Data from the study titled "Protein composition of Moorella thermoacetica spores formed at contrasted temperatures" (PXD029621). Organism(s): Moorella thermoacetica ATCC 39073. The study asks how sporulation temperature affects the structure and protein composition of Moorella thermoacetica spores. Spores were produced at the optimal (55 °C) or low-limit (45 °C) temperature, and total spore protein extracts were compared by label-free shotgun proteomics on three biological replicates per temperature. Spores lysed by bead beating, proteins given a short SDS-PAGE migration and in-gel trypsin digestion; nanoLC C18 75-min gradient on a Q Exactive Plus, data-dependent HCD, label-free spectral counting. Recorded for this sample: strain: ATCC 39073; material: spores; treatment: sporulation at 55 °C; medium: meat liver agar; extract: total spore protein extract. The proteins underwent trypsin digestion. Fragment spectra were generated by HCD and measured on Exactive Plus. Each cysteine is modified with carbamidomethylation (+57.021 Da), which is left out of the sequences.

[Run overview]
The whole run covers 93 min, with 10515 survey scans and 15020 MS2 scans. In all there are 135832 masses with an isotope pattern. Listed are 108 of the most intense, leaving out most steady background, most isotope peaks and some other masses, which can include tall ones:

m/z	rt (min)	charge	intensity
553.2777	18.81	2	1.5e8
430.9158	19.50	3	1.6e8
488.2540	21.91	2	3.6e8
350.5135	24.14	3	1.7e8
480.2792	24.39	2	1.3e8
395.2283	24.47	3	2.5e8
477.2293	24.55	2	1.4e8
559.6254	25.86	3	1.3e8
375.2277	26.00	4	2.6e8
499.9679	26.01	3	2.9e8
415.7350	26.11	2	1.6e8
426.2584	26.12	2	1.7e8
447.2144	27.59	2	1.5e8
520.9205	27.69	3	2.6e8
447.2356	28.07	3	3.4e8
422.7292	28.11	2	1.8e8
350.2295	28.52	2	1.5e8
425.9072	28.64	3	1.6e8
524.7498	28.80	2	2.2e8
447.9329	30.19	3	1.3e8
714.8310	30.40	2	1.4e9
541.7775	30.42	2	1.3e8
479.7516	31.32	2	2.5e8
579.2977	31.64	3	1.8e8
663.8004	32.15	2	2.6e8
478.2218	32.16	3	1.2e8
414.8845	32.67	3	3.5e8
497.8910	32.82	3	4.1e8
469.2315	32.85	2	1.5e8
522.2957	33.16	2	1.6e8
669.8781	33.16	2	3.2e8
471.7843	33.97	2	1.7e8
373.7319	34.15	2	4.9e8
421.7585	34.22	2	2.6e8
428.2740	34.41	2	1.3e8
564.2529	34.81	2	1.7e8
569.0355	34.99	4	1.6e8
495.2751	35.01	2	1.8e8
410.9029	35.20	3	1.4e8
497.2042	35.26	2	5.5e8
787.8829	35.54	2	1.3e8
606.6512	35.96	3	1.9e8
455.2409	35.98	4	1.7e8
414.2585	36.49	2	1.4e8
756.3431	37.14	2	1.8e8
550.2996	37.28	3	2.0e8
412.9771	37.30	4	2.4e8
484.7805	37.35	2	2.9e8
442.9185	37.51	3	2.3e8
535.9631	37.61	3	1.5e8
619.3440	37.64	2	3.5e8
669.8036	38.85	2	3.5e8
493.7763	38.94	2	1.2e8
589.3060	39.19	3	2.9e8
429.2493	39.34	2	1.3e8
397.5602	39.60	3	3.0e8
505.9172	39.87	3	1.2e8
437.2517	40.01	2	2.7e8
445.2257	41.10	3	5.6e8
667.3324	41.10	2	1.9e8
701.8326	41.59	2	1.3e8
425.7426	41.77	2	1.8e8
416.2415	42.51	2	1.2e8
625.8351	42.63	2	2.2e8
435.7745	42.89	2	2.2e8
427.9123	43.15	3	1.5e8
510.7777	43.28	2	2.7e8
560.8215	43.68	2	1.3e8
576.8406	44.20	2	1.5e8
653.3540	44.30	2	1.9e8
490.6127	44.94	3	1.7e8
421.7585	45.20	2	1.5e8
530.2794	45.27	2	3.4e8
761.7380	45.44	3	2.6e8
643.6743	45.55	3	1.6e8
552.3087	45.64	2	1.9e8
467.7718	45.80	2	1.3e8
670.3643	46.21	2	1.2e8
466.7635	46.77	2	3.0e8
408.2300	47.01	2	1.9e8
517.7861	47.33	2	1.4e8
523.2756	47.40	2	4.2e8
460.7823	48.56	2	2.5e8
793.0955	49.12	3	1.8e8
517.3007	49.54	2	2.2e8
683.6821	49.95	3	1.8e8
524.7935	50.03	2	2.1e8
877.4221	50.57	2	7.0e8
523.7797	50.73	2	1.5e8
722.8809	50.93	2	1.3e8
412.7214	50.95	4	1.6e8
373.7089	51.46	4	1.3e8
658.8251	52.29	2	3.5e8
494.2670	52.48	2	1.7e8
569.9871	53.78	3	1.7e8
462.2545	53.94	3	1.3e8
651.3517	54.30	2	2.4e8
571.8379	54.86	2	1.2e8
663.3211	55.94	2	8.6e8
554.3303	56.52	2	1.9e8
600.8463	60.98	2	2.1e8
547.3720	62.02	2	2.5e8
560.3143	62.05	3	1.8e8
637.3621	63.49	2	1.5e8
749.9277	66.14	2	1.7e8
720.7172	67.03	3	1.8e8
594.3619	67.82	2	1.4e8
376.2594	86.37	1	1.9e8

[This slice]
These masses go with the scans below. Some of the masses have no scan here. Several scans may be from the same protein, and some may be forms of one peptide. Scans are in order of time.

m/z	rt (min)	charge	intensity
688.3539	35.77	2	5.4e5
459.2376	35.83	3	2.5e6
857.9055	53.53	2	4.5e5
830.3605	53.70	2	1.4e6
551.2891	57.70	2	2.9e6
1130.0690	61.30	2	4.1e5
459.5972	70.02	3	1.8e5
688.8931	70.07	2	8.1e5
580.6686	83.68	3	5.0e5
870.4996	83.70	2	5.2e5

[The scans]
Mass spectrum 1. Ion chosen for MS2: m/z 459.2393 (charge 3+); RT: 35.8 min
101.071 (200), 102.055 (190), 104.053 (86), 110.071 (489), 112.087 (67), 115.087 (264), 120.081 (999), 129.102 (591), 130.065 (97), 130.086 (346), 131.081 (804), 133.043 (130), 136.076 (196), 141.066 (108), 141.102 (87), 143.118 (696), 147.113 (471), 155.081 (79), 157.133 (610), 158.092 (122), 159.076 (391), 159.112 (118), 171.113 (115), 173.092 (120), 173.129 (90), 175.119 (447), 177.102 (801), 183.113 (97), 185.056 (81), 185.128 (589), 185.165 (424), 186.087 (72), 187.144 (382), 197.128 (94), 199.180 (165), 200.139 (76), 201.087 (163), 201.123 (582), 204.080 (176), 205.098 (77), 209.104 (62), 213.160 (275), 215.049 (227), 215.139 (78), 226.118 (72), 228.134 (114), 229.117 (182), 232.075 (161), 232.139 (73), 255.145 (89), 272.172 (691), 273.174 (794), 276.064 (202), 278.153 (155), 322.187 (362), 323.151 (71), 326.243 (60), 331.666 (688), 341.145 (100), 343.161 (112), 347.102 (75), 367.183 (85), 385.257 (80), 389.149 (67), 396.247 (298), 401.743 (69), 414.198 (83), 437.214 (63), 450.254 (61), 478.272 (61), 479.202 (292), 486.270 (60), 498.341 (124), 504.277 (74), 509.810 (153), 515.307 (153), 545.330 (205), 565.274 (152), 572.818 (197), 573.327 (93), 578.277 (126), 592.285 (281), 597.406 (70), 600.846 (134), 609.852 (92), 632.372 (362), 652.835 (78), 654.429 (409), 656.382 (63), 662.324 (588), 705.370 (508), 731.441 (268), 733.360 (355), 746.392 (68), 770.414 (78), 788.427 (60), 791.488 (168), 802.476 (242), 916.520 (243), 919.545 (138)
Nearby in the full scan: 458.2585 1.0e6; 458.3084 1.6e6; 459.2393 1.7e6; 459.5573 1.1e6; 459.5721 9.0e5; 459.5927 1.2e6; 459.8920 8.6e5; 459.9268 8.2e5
Fragment ions: y1 +K = 147.113, y5 = 632.372, y6 +V = 731.441, y7 +A = 802.476, y7++ = 401.743, y8 +N = 916.520, y9++ +L = 515.307, y10++ +D = 572.818, y11++ +C = 652.835, b2 +AC = 232.075, b3 +D = 347.102, y1-H2O = 129.102, y1-NH3 = 130.086, y8-NH3++ = 450.254, a2 = 204.080, R-NH3 immonium = 112.087, C(cam) immonium = 133.043
Peptide matches:
1. ACDLNAVTRLDK (0.90)

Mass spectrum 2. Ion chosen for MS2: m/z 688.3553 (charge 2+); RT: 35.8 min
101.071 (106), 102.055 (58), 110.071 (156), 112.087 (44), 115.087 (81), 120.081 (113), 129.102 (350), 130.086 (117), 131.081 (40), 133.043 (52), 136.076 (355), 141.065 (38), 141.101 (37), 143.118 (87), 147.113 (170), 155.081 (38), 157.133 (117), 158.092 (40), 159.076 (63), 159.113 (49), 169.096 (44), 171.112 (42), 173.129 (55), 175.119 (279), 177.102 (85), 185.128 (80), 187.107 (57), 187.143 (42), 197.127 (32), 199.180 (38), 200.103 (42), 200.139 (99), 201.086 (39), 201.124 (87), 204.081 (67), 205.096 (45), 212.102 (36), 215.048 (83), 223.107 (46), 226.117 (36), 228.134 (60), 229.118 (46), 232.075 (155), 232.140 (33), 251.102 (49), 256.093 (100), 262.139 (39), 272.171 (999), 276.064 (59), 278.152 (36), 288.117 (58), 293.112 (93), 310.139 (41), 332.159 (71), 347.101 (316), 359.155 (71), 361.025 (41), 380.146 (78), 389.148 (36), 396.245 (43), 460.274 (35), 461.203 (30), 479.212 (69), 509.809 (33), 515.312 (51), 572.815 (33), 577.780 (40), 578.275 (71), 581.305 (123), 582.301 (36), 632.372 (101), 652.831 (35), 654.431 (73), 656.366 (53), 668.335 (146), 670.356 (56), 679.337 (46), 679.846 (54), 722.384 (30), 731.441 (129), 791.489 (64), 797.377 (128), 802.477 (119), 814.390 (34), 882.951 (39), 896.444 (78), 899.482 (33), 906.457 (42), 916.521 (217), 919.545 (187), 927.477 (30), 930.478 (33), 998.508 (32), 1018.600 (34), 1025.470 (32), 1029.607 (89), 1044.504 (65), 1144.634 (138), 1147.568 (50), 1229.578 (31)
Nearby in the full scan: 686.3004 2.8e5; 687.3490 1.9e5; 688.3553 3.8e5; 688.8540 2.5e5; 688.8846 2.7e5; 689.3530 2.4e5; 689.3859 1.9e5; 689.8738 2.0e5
The same neutral mass as scan 1, in a different charge state and at about the same time. Recurring here: scan 1's y1, y5, y6, y7, y8, y9++, y10++ and y11++.
Fragment ions: y1 +K = 147.113, y2 +D = 262.139, y5 +TRL = 632.372, y6 +V = 731.441, y7 +A = 802.477, y8 +N = 916.521, y9 +L = 1029.607, y9++ = 515.312, y10 +D = 1144.634, y10++ = 572.815, y11++ +C = 652.831, b2 +AC = 232.075, b3 +D = 347.101, b11 = 1229.578, y1-H2O = 129.102, y1-NH3 = 130.086, y8-NH3 = 899.482, a2 = 204.081, precursor-NH3++ = 679.846, internal CDL = 389.148, R-NH3 immonium = 112.087, C(cam) immonium = 133.043
Peptide matches:
1. ACDLNAVTRLDK (0.99)

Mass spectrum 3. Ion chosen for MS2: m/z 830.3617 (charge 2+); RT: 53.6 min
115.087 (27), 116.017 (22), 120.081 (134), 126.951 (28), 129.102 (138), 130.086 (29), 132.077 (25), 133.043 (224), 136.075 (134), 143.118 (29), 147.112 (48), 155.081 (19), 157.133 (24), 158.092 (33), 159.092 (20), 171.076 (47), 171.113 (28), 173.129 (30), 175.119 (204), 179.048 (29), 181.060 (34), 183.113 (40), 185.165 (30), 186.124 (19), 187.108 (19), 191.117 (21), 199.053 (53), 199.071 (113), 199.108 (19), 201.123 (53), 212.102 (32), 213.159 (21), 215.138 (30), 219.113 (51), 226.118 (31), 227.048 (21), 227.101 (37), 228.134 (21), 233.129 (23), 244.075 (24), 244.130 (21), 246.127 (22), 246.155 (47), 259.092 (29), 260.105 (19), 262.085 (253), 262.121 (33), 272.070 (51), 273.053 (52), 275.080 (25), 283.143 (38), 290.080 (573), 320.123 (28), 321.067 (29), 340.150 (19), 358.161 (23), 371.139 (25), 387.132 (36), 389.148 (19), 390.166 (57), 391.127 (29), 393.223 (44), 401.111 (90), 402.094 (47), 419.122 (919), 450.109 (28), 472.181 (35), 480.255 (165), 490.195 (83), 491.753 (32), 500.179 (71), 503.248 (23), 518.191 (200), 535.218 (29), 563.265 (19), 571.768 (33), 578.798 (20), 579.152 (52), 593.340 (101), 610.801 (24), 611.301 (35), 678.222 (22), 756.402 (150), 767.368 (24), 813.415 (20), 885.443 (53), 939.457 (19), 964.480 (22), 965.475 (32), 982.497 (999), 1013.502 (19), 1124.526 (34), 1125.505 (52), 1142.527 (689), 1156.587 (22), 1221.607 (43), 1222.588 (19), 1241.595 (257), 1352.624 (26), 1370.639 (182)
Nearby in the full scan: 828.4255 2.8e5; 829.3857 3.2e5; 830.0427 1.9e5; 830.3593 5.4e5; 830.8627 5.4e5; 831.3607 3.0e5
Fragment ions: y1 +R = 175.119, y2 +A = 246.155, y3 +F = 393.223, y4 +S = 480.255, y5 +I = 593.340, y6 +Y = 756.402, y7 +E = 885.443, y8 +P = 982.497, y8++ = 491.753, y9 +C = 1142.527, y9++ = 571.768, y10 +V = 1241.595, y11 +E = 1370.639, b2 +CE = 290.080, b3 +E = 419.122, b4 +V = 518.191, b5 +C = 678.222, y1-NH3 = 158.092, y8-H2O = 964.480, y8-NH3 = 965.475, y9-H2O = 1124.526, y9-NH3 = 1125.505, y11-H2O = 1352.624, b2-H2O = 272.070, b3-H2O = 401.111, b4-H2O = 500.179, a1 = 133.043, a2 = 262.085, a3 = 391.127, a4 = 490.195, internal IS-CO = 173.129, internal IS-H2O = 183.113, internal FA-CO = 191.117, internal PE-CO = 199.108, internal IS = 201.123, internal FA = 219.113, internal PE = 227.101, internal EE = 259.092, internal VC = 260.105, internal EEV-H2O = 340.150, internal EEV = 358.161, internal EVC-H2O = 371.139, internal CPE = 387.132, internal EVC = 389.148, internal PEY = 390.166, internal PEYI = 503.248, F immonium = 120.081, Y immonium = 136.075
Peptide matches:
1. CEEVCPEYISFAR (0.99)

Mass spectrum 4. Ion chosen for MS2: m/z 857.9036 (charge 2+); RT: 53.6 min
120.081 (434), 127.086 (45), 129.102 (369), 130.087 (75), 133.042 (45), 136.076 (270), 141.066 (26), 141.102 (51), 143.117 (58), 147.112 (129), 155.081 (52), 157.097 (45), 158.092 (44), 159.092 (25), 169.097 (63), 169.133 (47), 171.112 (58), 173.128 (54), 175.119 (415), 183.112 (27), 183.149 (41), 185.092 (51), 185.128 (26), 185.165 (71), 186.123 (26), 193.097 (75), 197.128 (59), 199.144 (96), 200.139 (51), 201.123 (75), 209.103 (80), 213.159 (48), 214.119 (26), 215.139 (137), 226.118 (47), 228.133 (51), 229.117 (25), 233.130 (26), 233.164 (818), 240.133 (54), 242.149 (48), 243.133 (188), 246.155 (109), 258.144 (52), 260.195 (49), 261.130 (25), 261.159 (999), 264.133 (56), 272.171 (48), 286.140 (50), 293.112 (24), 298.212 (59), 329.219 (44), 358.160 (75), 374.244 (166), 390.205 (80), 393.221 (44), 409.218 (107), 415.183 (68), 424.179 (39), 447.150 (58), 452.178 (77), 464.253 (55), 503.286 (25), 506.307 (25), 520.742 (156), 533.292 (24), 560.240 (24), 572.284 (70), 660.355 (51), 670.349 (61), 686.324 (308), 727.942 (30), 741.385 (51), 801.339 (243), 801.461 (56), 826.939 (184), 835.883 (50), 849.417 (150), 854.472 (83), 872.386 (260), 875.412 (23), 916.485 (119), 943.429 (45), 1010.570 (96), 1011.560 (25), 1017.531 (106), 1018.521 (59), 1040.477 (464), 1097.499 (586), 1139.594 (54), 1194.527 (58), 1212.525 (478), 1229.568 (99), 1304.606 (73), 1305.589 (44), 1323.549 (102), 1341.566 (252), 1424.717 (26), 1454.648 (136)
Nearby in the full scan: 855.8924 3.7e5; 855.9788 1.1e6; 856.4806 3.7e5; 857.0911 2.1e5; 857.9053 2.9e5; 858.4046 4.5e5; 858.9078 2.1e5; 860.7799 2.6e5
Fragment ions: y1 +R = 175.119, y2 +A = 246.155, y3 +Y = 409.218, y4 +Y = 572.284, y5 +N = 686.324, y7 +AD = 872.386, y8 +A = 943.429, y9 +P = 1040.477, y9++ = 520.742, y10 +G = 1097.499, y11 +N(deam) = 1212.525, y12 +E = 1341.566, y13 +L = 1454.648, b2 +IF = 261.159, b3 +L = 374.244, b4 +E = 503.286, y1-NH3 = 158.092, y12-H2O = 1323.549, a2 = 233.164, internal GP-CO = 127.086, internal PA-CO = 141.102, internal GP = 155.081, internal PA = 169.097, internal LE-CO = 215.139, internal GPA = 226.118, internal PAA = 240.133, internal LE = 243.133, internal LEN(deam) = 358.160, internal FLE = 390.205, internal LEN(deam)G = 415.183, F immonium = 120.081, Y immonium = 136.076
Peptide matches:
1. IFLEN(deam)GPAADNYYAR (0.99)

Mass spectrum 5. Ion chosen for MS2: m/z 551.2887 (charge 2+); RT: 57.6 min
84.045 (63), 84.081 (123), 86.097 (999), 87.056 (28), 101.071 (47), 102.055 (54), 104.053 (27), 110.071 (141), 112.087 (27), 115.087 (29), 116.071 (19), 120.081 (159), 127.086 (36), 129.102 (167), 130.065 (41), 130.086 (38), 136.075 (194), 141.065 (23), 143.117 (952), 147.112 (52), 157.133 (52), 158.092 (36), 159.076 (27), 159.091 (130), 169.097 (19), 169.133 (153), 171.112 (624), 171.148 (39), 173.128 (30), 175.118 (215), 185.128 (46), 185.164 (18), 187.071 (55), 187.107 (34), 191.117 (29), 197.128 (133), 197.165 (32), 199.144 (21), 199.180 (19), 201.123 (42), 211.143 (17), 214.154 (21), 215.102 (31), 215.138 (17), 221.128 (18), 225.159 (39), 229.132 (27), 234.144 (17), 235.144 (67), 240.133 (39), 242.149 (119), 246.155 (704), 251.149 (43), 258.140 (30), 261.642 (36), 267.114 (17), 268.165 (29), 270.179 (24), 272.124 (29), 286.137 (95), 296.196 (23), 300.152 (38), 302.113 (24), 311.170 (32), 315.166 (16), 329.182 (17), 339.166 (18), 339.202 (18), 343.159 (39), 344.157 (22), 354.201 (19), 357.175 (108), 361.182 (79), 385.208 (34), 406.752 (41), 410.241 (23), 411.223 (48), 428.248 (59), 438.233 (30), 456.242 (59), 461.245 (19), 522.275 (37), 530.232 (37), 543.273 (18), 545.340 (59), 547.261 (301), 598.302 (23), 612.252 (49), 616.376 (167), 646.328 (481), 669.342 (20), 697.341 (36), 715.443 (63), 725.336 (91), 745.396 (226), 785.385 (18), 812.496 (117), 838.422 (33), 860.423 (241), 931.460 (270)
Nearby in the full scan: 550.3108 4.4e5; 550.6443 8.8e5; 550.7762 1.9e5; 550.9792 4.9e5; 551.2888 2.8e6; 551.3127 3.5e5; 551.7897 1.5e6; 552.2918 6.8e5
Fragment ions: y1 +R = 175.118, y2 +A = 246.155, y3 +D = 361.182, y4 +W = 547.261, y5 +V = 646.328, y6 +V = 745.396, y7 +D = 860.423, y8 +A = 931.460, b2 +GL = 171.112, b3 +A = 242.149, b4 +D = 357.175, b5 +V = 456.242, y1-NH3 = 158.092, y2-NH3 = 229.132, y3-NH3 = 344.157, y4-NH3 = 530.232, b4-H2O = 339.166, b5-H2O = 438.233, a2 = 143.117, a3 = 214.154, a4 = 329.182, a5 = 428.248, internal LA-CO = 157.133, internal AD-CO = 159.076, internal VV-CO = 171.148, internal LA = 185.128, internal AD = 187.071, internal DV-CO = 187.107, internal VV = 199.144, internal DV = 215.102, internal ADV = 286.137, internal LAD = 300.152, internal WD = 302.113, internal ADVV = 385.208, L/I immonium = 86.097, R-NH3 immonium = 112.087, W immonium = 159.091
Peptide matches:
1. GLADVVWDAR (0.99)
Likely co-fragmented peptide: IHCGSGLLPVAGSILR, charge 3, m/z 550.64; its peaks: b2 = 251.149, y5 = 545.340, b6 = 612.252, y6 = 616.376, y7 = 715.443, b7 = 725.336, y8 = 812.496, b8 = 838.422

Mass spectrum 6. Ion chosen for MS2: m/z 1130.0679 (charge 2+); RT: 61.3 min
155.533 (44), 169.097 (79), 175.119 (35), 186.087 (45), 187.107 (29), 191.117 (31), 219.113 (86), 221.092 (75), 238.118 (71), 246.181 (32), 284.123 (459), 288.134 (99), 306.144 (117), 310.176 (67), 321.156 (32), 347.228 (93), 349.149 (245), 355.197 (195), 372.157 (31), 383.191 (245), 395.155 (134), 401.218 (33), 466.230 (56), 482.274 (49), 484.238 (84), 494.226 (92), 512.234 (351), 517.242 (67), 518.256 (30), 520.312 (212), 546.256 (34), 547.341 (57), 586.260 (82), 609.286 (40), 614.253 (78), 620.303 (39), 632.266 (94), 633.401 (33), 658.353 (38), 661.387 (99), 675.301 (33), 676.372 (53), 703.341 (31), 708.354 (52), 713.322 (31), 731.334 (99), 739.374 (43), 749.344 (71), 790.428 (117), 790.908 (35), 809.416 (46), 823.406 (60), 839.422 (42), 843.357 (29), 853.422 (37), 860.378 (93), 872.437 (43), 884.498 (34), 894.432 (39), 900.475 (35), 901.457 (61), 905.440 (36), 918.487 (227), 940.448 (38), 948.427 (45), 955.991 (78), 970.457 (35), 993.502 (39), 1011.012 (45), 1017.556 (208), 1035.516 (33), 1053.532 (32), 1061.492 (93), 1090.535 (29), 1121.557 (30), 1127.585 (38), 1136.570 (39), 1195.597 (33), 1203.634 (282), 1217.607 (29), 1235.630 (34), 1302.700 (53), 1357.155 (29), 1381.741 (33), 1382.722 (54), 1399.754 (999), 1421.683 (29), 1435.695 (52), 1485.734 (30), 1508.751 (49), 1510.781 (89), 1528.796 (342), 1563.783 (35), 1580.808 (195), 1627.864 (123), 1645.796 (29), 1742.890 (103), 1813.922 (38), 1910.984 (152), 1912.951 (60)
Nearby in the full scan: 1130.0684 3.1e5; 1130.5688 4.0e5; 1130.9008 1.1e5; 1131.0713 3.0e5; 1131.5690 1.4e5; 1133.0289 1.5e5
Fragment ions: y2 +VK = 246.181, y3 +T = 347.228, y5 +SL = 547.341, y6 +N = 661.387, y7 +E = 790.428, y8 +Q = 918.487, y9 +V = 1017.556, y10 +W = 1203.634, y11 +V = 1302.700, y12 +P = 1399.754, y13 +E = 1528.796, y14 +V = 1627.864, y15 +D = 1742.890, y16 +A = 1813.922, y17 +P = 1910.984, y17++ = 955.991, b2 +YG = 221.092, b3 +Q = 349.149, b5 +PA = 517.242, b6 +D = 632.266, b7 +V = 731.334, b8 +E = 860.378, y8-H2O = 900.475, y8-NH3 = 901.457, y12-H2O = 1381.741, y12-NH3 = 1382.722, y13-H2O = 1510.781, y18-H2O++ = 1011.012, b6-H2O = 614.253, b7-H2O = 713.322, b8-NH3 = 843.357, a3 = 321.156, a7 = 703.341, precursor-NH3++ = 1121.557, internal PA = 169.097, internal GQ = 186.087, internal PAD = 284.123, internal PADV = 383.191, internal PVWV = 482.274, internal PADVE = 512.234, internal PADVEP = 609.286, internal PVWVQE = 739.374
Peptide matches:
1. YGQPADVEPVWVQENSLTVK (0.99)

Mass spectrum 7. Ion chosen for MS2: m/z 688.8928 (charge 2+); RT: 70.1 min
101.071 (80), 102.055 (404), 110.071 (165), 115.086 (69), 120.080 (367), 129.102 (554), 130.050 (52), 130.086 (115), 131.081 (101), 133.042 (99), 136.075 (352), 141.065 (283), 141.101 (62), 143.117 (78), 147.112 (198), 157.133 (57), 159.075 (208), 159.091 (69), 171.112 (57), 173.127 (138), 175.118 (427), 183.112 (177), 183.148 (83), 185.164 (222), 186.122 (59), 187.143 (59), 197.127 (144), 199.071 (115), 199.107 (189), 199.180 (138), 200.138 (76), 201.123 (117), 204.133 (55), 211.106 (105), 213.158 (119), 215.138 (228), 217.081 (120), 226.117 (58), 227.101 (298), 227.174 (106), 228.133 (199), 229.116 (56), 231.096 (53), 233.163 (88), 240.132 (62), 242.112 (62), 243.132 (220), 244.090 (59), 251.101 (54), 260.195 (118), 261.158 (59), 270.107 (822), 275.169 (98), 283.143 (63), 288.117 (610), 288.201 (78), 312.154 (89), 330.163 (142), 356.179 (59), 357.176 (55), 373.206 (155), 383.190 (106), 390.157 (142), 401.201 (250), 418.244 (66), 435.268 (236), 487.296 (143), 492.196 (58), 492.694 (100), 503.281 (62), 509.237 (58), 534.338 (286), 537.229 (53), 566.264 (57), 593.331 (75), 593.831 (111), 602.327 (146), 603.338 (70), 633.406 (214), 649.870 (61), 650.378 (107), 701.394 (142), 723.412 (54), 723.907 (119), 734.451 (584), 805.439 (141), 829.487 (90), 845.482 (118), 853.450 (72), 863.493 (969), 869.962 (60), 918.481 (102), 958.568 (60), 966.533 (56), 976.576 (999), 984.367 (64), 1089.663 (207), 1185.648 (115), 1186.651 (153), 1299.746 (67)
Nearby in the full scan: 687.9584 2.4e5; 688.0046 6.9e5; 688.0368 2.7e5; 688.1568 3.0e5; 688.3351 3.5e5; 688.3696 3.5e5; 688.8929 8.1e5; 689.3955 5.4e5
Fragment ions: y1 +R = 175.118, y2 +I = 288.201, y3 +F = 435.268, y4 +V = 534.338, y5 +V = 633.406, y6 +T = 734.451, y7 +E = 863.493, y8 +L = 976.576, y9 +I = 1089.663, b2 +AS = 159.075, b3 +E = 288.117, b4 +I = 401.201, y3-NH3 = 418.244, y7-H2O = 845.482, y8-H2O = 958.568, b2-H2O = 141.065, b3-H2O = 270.107, b4-H2O = 383.190, a2 = 131.081, a4 = 373.206, internal TV-CO = 173.127, internal TV-H2O = 183.112, internal SE-H2O = 199.071, internal IL-CO = 199.180, internal TV = 201.123, internal EI-CO = 215.138, internal SE = 217.081, internal IL = 227.174, internal ET = 231.096, internal FI-CO = 233.163, internal EI = 243.132, internal FI = 261.158, internal SEI-H2O = 312.154, internal SEI = 330.163, E immonium = 102.055, F immonium = 120.080
Peptide matches:
1. ASEILETVVFIR (0.50)
2. ASEILETVVFLR (0.50)
Likely co-fragmented peptide: INPEYFLGGEIKVDLAGAR, charge 3, m/z 688.04; its peaks: b2 = 228.133, y5 = 487.296, y7 = 701.394, y8 = 829.487, y12 = 1185.648

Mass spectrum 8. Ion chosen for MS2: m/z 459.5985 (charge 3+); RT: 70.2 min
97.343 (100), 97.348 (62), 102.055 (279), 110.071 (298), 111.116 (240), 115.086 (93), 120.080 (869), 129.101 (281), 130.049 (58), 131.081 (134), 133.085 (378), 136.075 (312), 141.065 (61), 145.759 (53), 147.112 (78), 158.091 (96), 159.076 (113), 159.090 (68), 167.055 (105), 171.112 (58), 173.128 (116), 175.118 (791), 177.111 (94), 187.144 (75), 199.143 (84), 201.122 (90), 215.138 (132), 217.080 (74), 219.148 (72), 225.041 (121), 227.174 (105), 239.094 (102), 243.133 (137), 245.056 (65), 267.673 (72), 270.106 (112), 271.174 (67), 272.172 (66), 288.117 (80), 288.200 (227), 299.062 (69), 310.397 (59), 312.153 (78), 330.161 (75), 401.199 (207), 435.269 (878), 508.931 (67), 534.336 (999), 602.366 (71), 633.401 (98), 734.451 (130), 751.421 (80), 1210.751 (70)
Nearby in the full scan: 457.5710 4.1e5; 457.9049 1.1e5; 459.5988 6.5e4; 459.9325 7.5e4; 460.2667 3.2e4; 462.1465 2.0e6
Fragment ions: y1 +R = 175.118, y2 +I = 288.200, y3 +F = 435.269, y4 +V = 534.336, y4++ = 267.673, y5 +V = 633.401, y6 +T = 734.451, b2 +AS = 159.076, b3 +E = 288.117, b4 +I = 401.199, y1-NH3 = 158.091, y2-NH3 = 271.174, b2-H2O = 141.065, b3-H2O = 270.106, a2 = 131.081, internal TV-CO = 173.128, internal VV = 199.143, internal TV = 201.122, internal EI-CO = 215.138, internal SE = 217.080, internal IL = 227.174, internal EI = 243.133, internal SEI-H2O = 312.153, internal SEI = 330.161, E immonium = 102.055, F immonium = 120.080
Peptide matches:
1. ASEILETVVFIR (0.50)
2. ASEILETVVFLR (0.50)

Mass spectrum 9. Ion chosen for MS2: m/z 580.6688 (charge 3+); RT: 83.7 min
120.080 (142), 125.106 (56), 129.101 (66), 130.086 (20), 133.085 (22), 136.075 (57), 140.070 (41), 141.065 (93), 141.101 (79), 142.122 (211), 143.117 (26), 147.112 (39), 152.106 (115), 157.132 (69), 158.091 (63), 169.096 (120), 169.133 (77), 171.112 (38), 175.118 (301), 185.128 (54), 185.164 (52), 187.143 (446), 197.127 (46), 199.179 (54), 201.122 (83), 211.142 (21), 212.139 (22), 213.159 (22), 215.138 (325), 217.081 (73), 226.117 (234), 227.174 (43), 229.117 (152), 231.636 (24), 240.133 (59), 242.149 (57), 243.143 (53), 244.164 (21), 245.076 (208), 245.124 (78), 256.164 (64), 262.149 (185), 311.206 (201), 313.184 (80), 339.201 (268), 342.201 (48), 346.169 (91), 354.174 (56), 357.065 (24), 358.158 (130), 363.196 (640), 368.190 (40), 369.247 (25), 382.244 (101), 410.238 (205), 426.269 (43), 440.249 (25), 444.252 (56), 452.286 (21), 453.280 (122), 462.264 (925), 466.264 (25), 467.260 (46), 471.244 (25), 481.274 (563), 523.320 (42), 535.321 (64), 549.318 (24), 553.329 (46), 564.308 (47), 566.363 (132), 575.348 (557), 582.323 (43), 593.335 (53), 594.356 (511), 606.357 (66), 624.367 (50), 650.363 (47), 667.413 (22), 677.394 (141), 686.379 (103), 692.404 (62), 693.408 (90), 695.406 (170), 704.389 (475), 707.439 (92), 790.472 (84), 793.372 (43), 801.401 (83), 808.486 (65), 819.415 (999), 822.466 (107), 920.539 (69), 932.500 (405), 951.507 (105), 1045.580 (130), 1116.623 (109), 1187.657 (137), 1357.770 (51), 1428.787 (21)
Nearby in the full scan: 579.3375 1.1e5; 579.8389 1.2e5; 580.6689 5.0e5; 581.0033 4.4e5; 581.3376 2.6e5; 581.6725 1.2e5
Fragment ions: y1 +R = 175.118, y2 +S = 262.149, y3 +T = 363.196, y4 +V = 462.264, y4++ = 231.636, y5 +L = 575.348, y6 +E = 704.389, y7 +D = 819.415, y8 +L = 932.500, y9 +L = 1045.580, y10 +A = 1116.623, y11 +A = 1187.657, y13 +GL = 1357.770, y14 +A = 1428.787, b2 +LT = 215.138, b5 +PAG = 440.249, b6 +L = 553.329, b7 +A = 624.367, b8 +A = 695.406, b9 +L = 808.486, y1-NH3 = 158.091, y2-NH3 = 245.124, y3-NH3 = 346.169, y4-H2O = 444.252, y6-H2O = 686.379, y7-H2O = 801.401, b2-H2O = 197.127, b6-H2O = 535.321, b7-H2O = 606.357, b8-H2O = 677.394, b9-H2O = 790.472, a2 = 187.143, a8 = 667.413, internal PA-CO = 141.101, internal GL-CO = 143.117, internal LA-CO = 157.132, internal PA = 169.096, internal GL = 171.112, internal LA = 185.128, internal LV-CO = 185.164, internal LL-CO = 199.179, internal VT = 201.122, internal LV = 213.159, internal DE-CO = 217.081, internal PAG = 226.117, internal LL = 227.174, internal LD = 229.117, internal AGL = 242.149, internal DE = 245.076, internal LAA = 256.164, internal AGLA = 313.184, internal PAGL = 339.201, internal LLD = 342.201, internal LDE = 358.158, internal LAAL = 369.247, internal PAGLA = 410.238, internal LLDE = 471.244, internal PAGLAA = 481.274
Peptide matches:
1. LTPAGLAALLDELVTSR (0.99)

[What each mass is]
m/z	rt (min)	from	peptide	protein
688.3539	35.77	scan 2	ACDLNAVTRLDK	4Fe-4S ferredoxin, iron-sulfur binding protein (Q2RJA5)
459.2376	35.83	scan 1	ACDLNAVTRLDK	4Fe-4S ferredoxin, iron-sulfur binding protein (Q2RJA5)
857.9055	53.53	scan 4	IFLEN(deam)GPAADNYYAR	4Fe-4S ferredoxin, iron-sulfur binding protein (Q2RJA5)
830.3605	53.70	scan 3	CEEVCPEYISFAR	4Fe-4S ferredoxin, iron-sulfur binding protein (Q2RJA5)
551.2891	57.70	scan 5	GLADVVWDAR	4Fe-4S ferredoxin, iron-sulfur binding protein (Q2RJA5)
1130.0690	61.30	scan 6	YGQPADVEPVWVQENSLTVK	4Fe-4S ferredoxin, iron-sulfur binding protein (Q2RJA5)
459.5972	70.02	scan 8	ASEILETVVFIR (I or L uncertain)	4Fe-4S ferredoxin, iron-sulfur binding protein (Q2RJA5)
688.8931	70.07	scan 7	ASEILETVVFIR (I or L uncertain)	4Fe-4S ferredoxin, iron-sulfur binding protein (Q2RJA5)
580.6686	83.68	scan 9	LTPAGLAALLDELVTSR	4Fe-4S ferredoxin, iron-sulfur binding protein (Q2RJA5)
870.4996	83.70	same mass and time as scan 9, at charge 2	LTPAGLAALLDELVTSR	4Fe-4S ferredoxin, iron-sulfur binding protein (Q2RJA5)

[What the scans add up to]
- Scans 1, 2, 3, 4, 5, 6, 7, 8 and 9: 7 peptides of 4Fe-4S ferredoxin, iron-sulfur binding protein (Moth_1170, Q2RJA5). These scans cover residues 5-21, 48-57, 88-126, 185-204 and 313-325 of its 340 residues.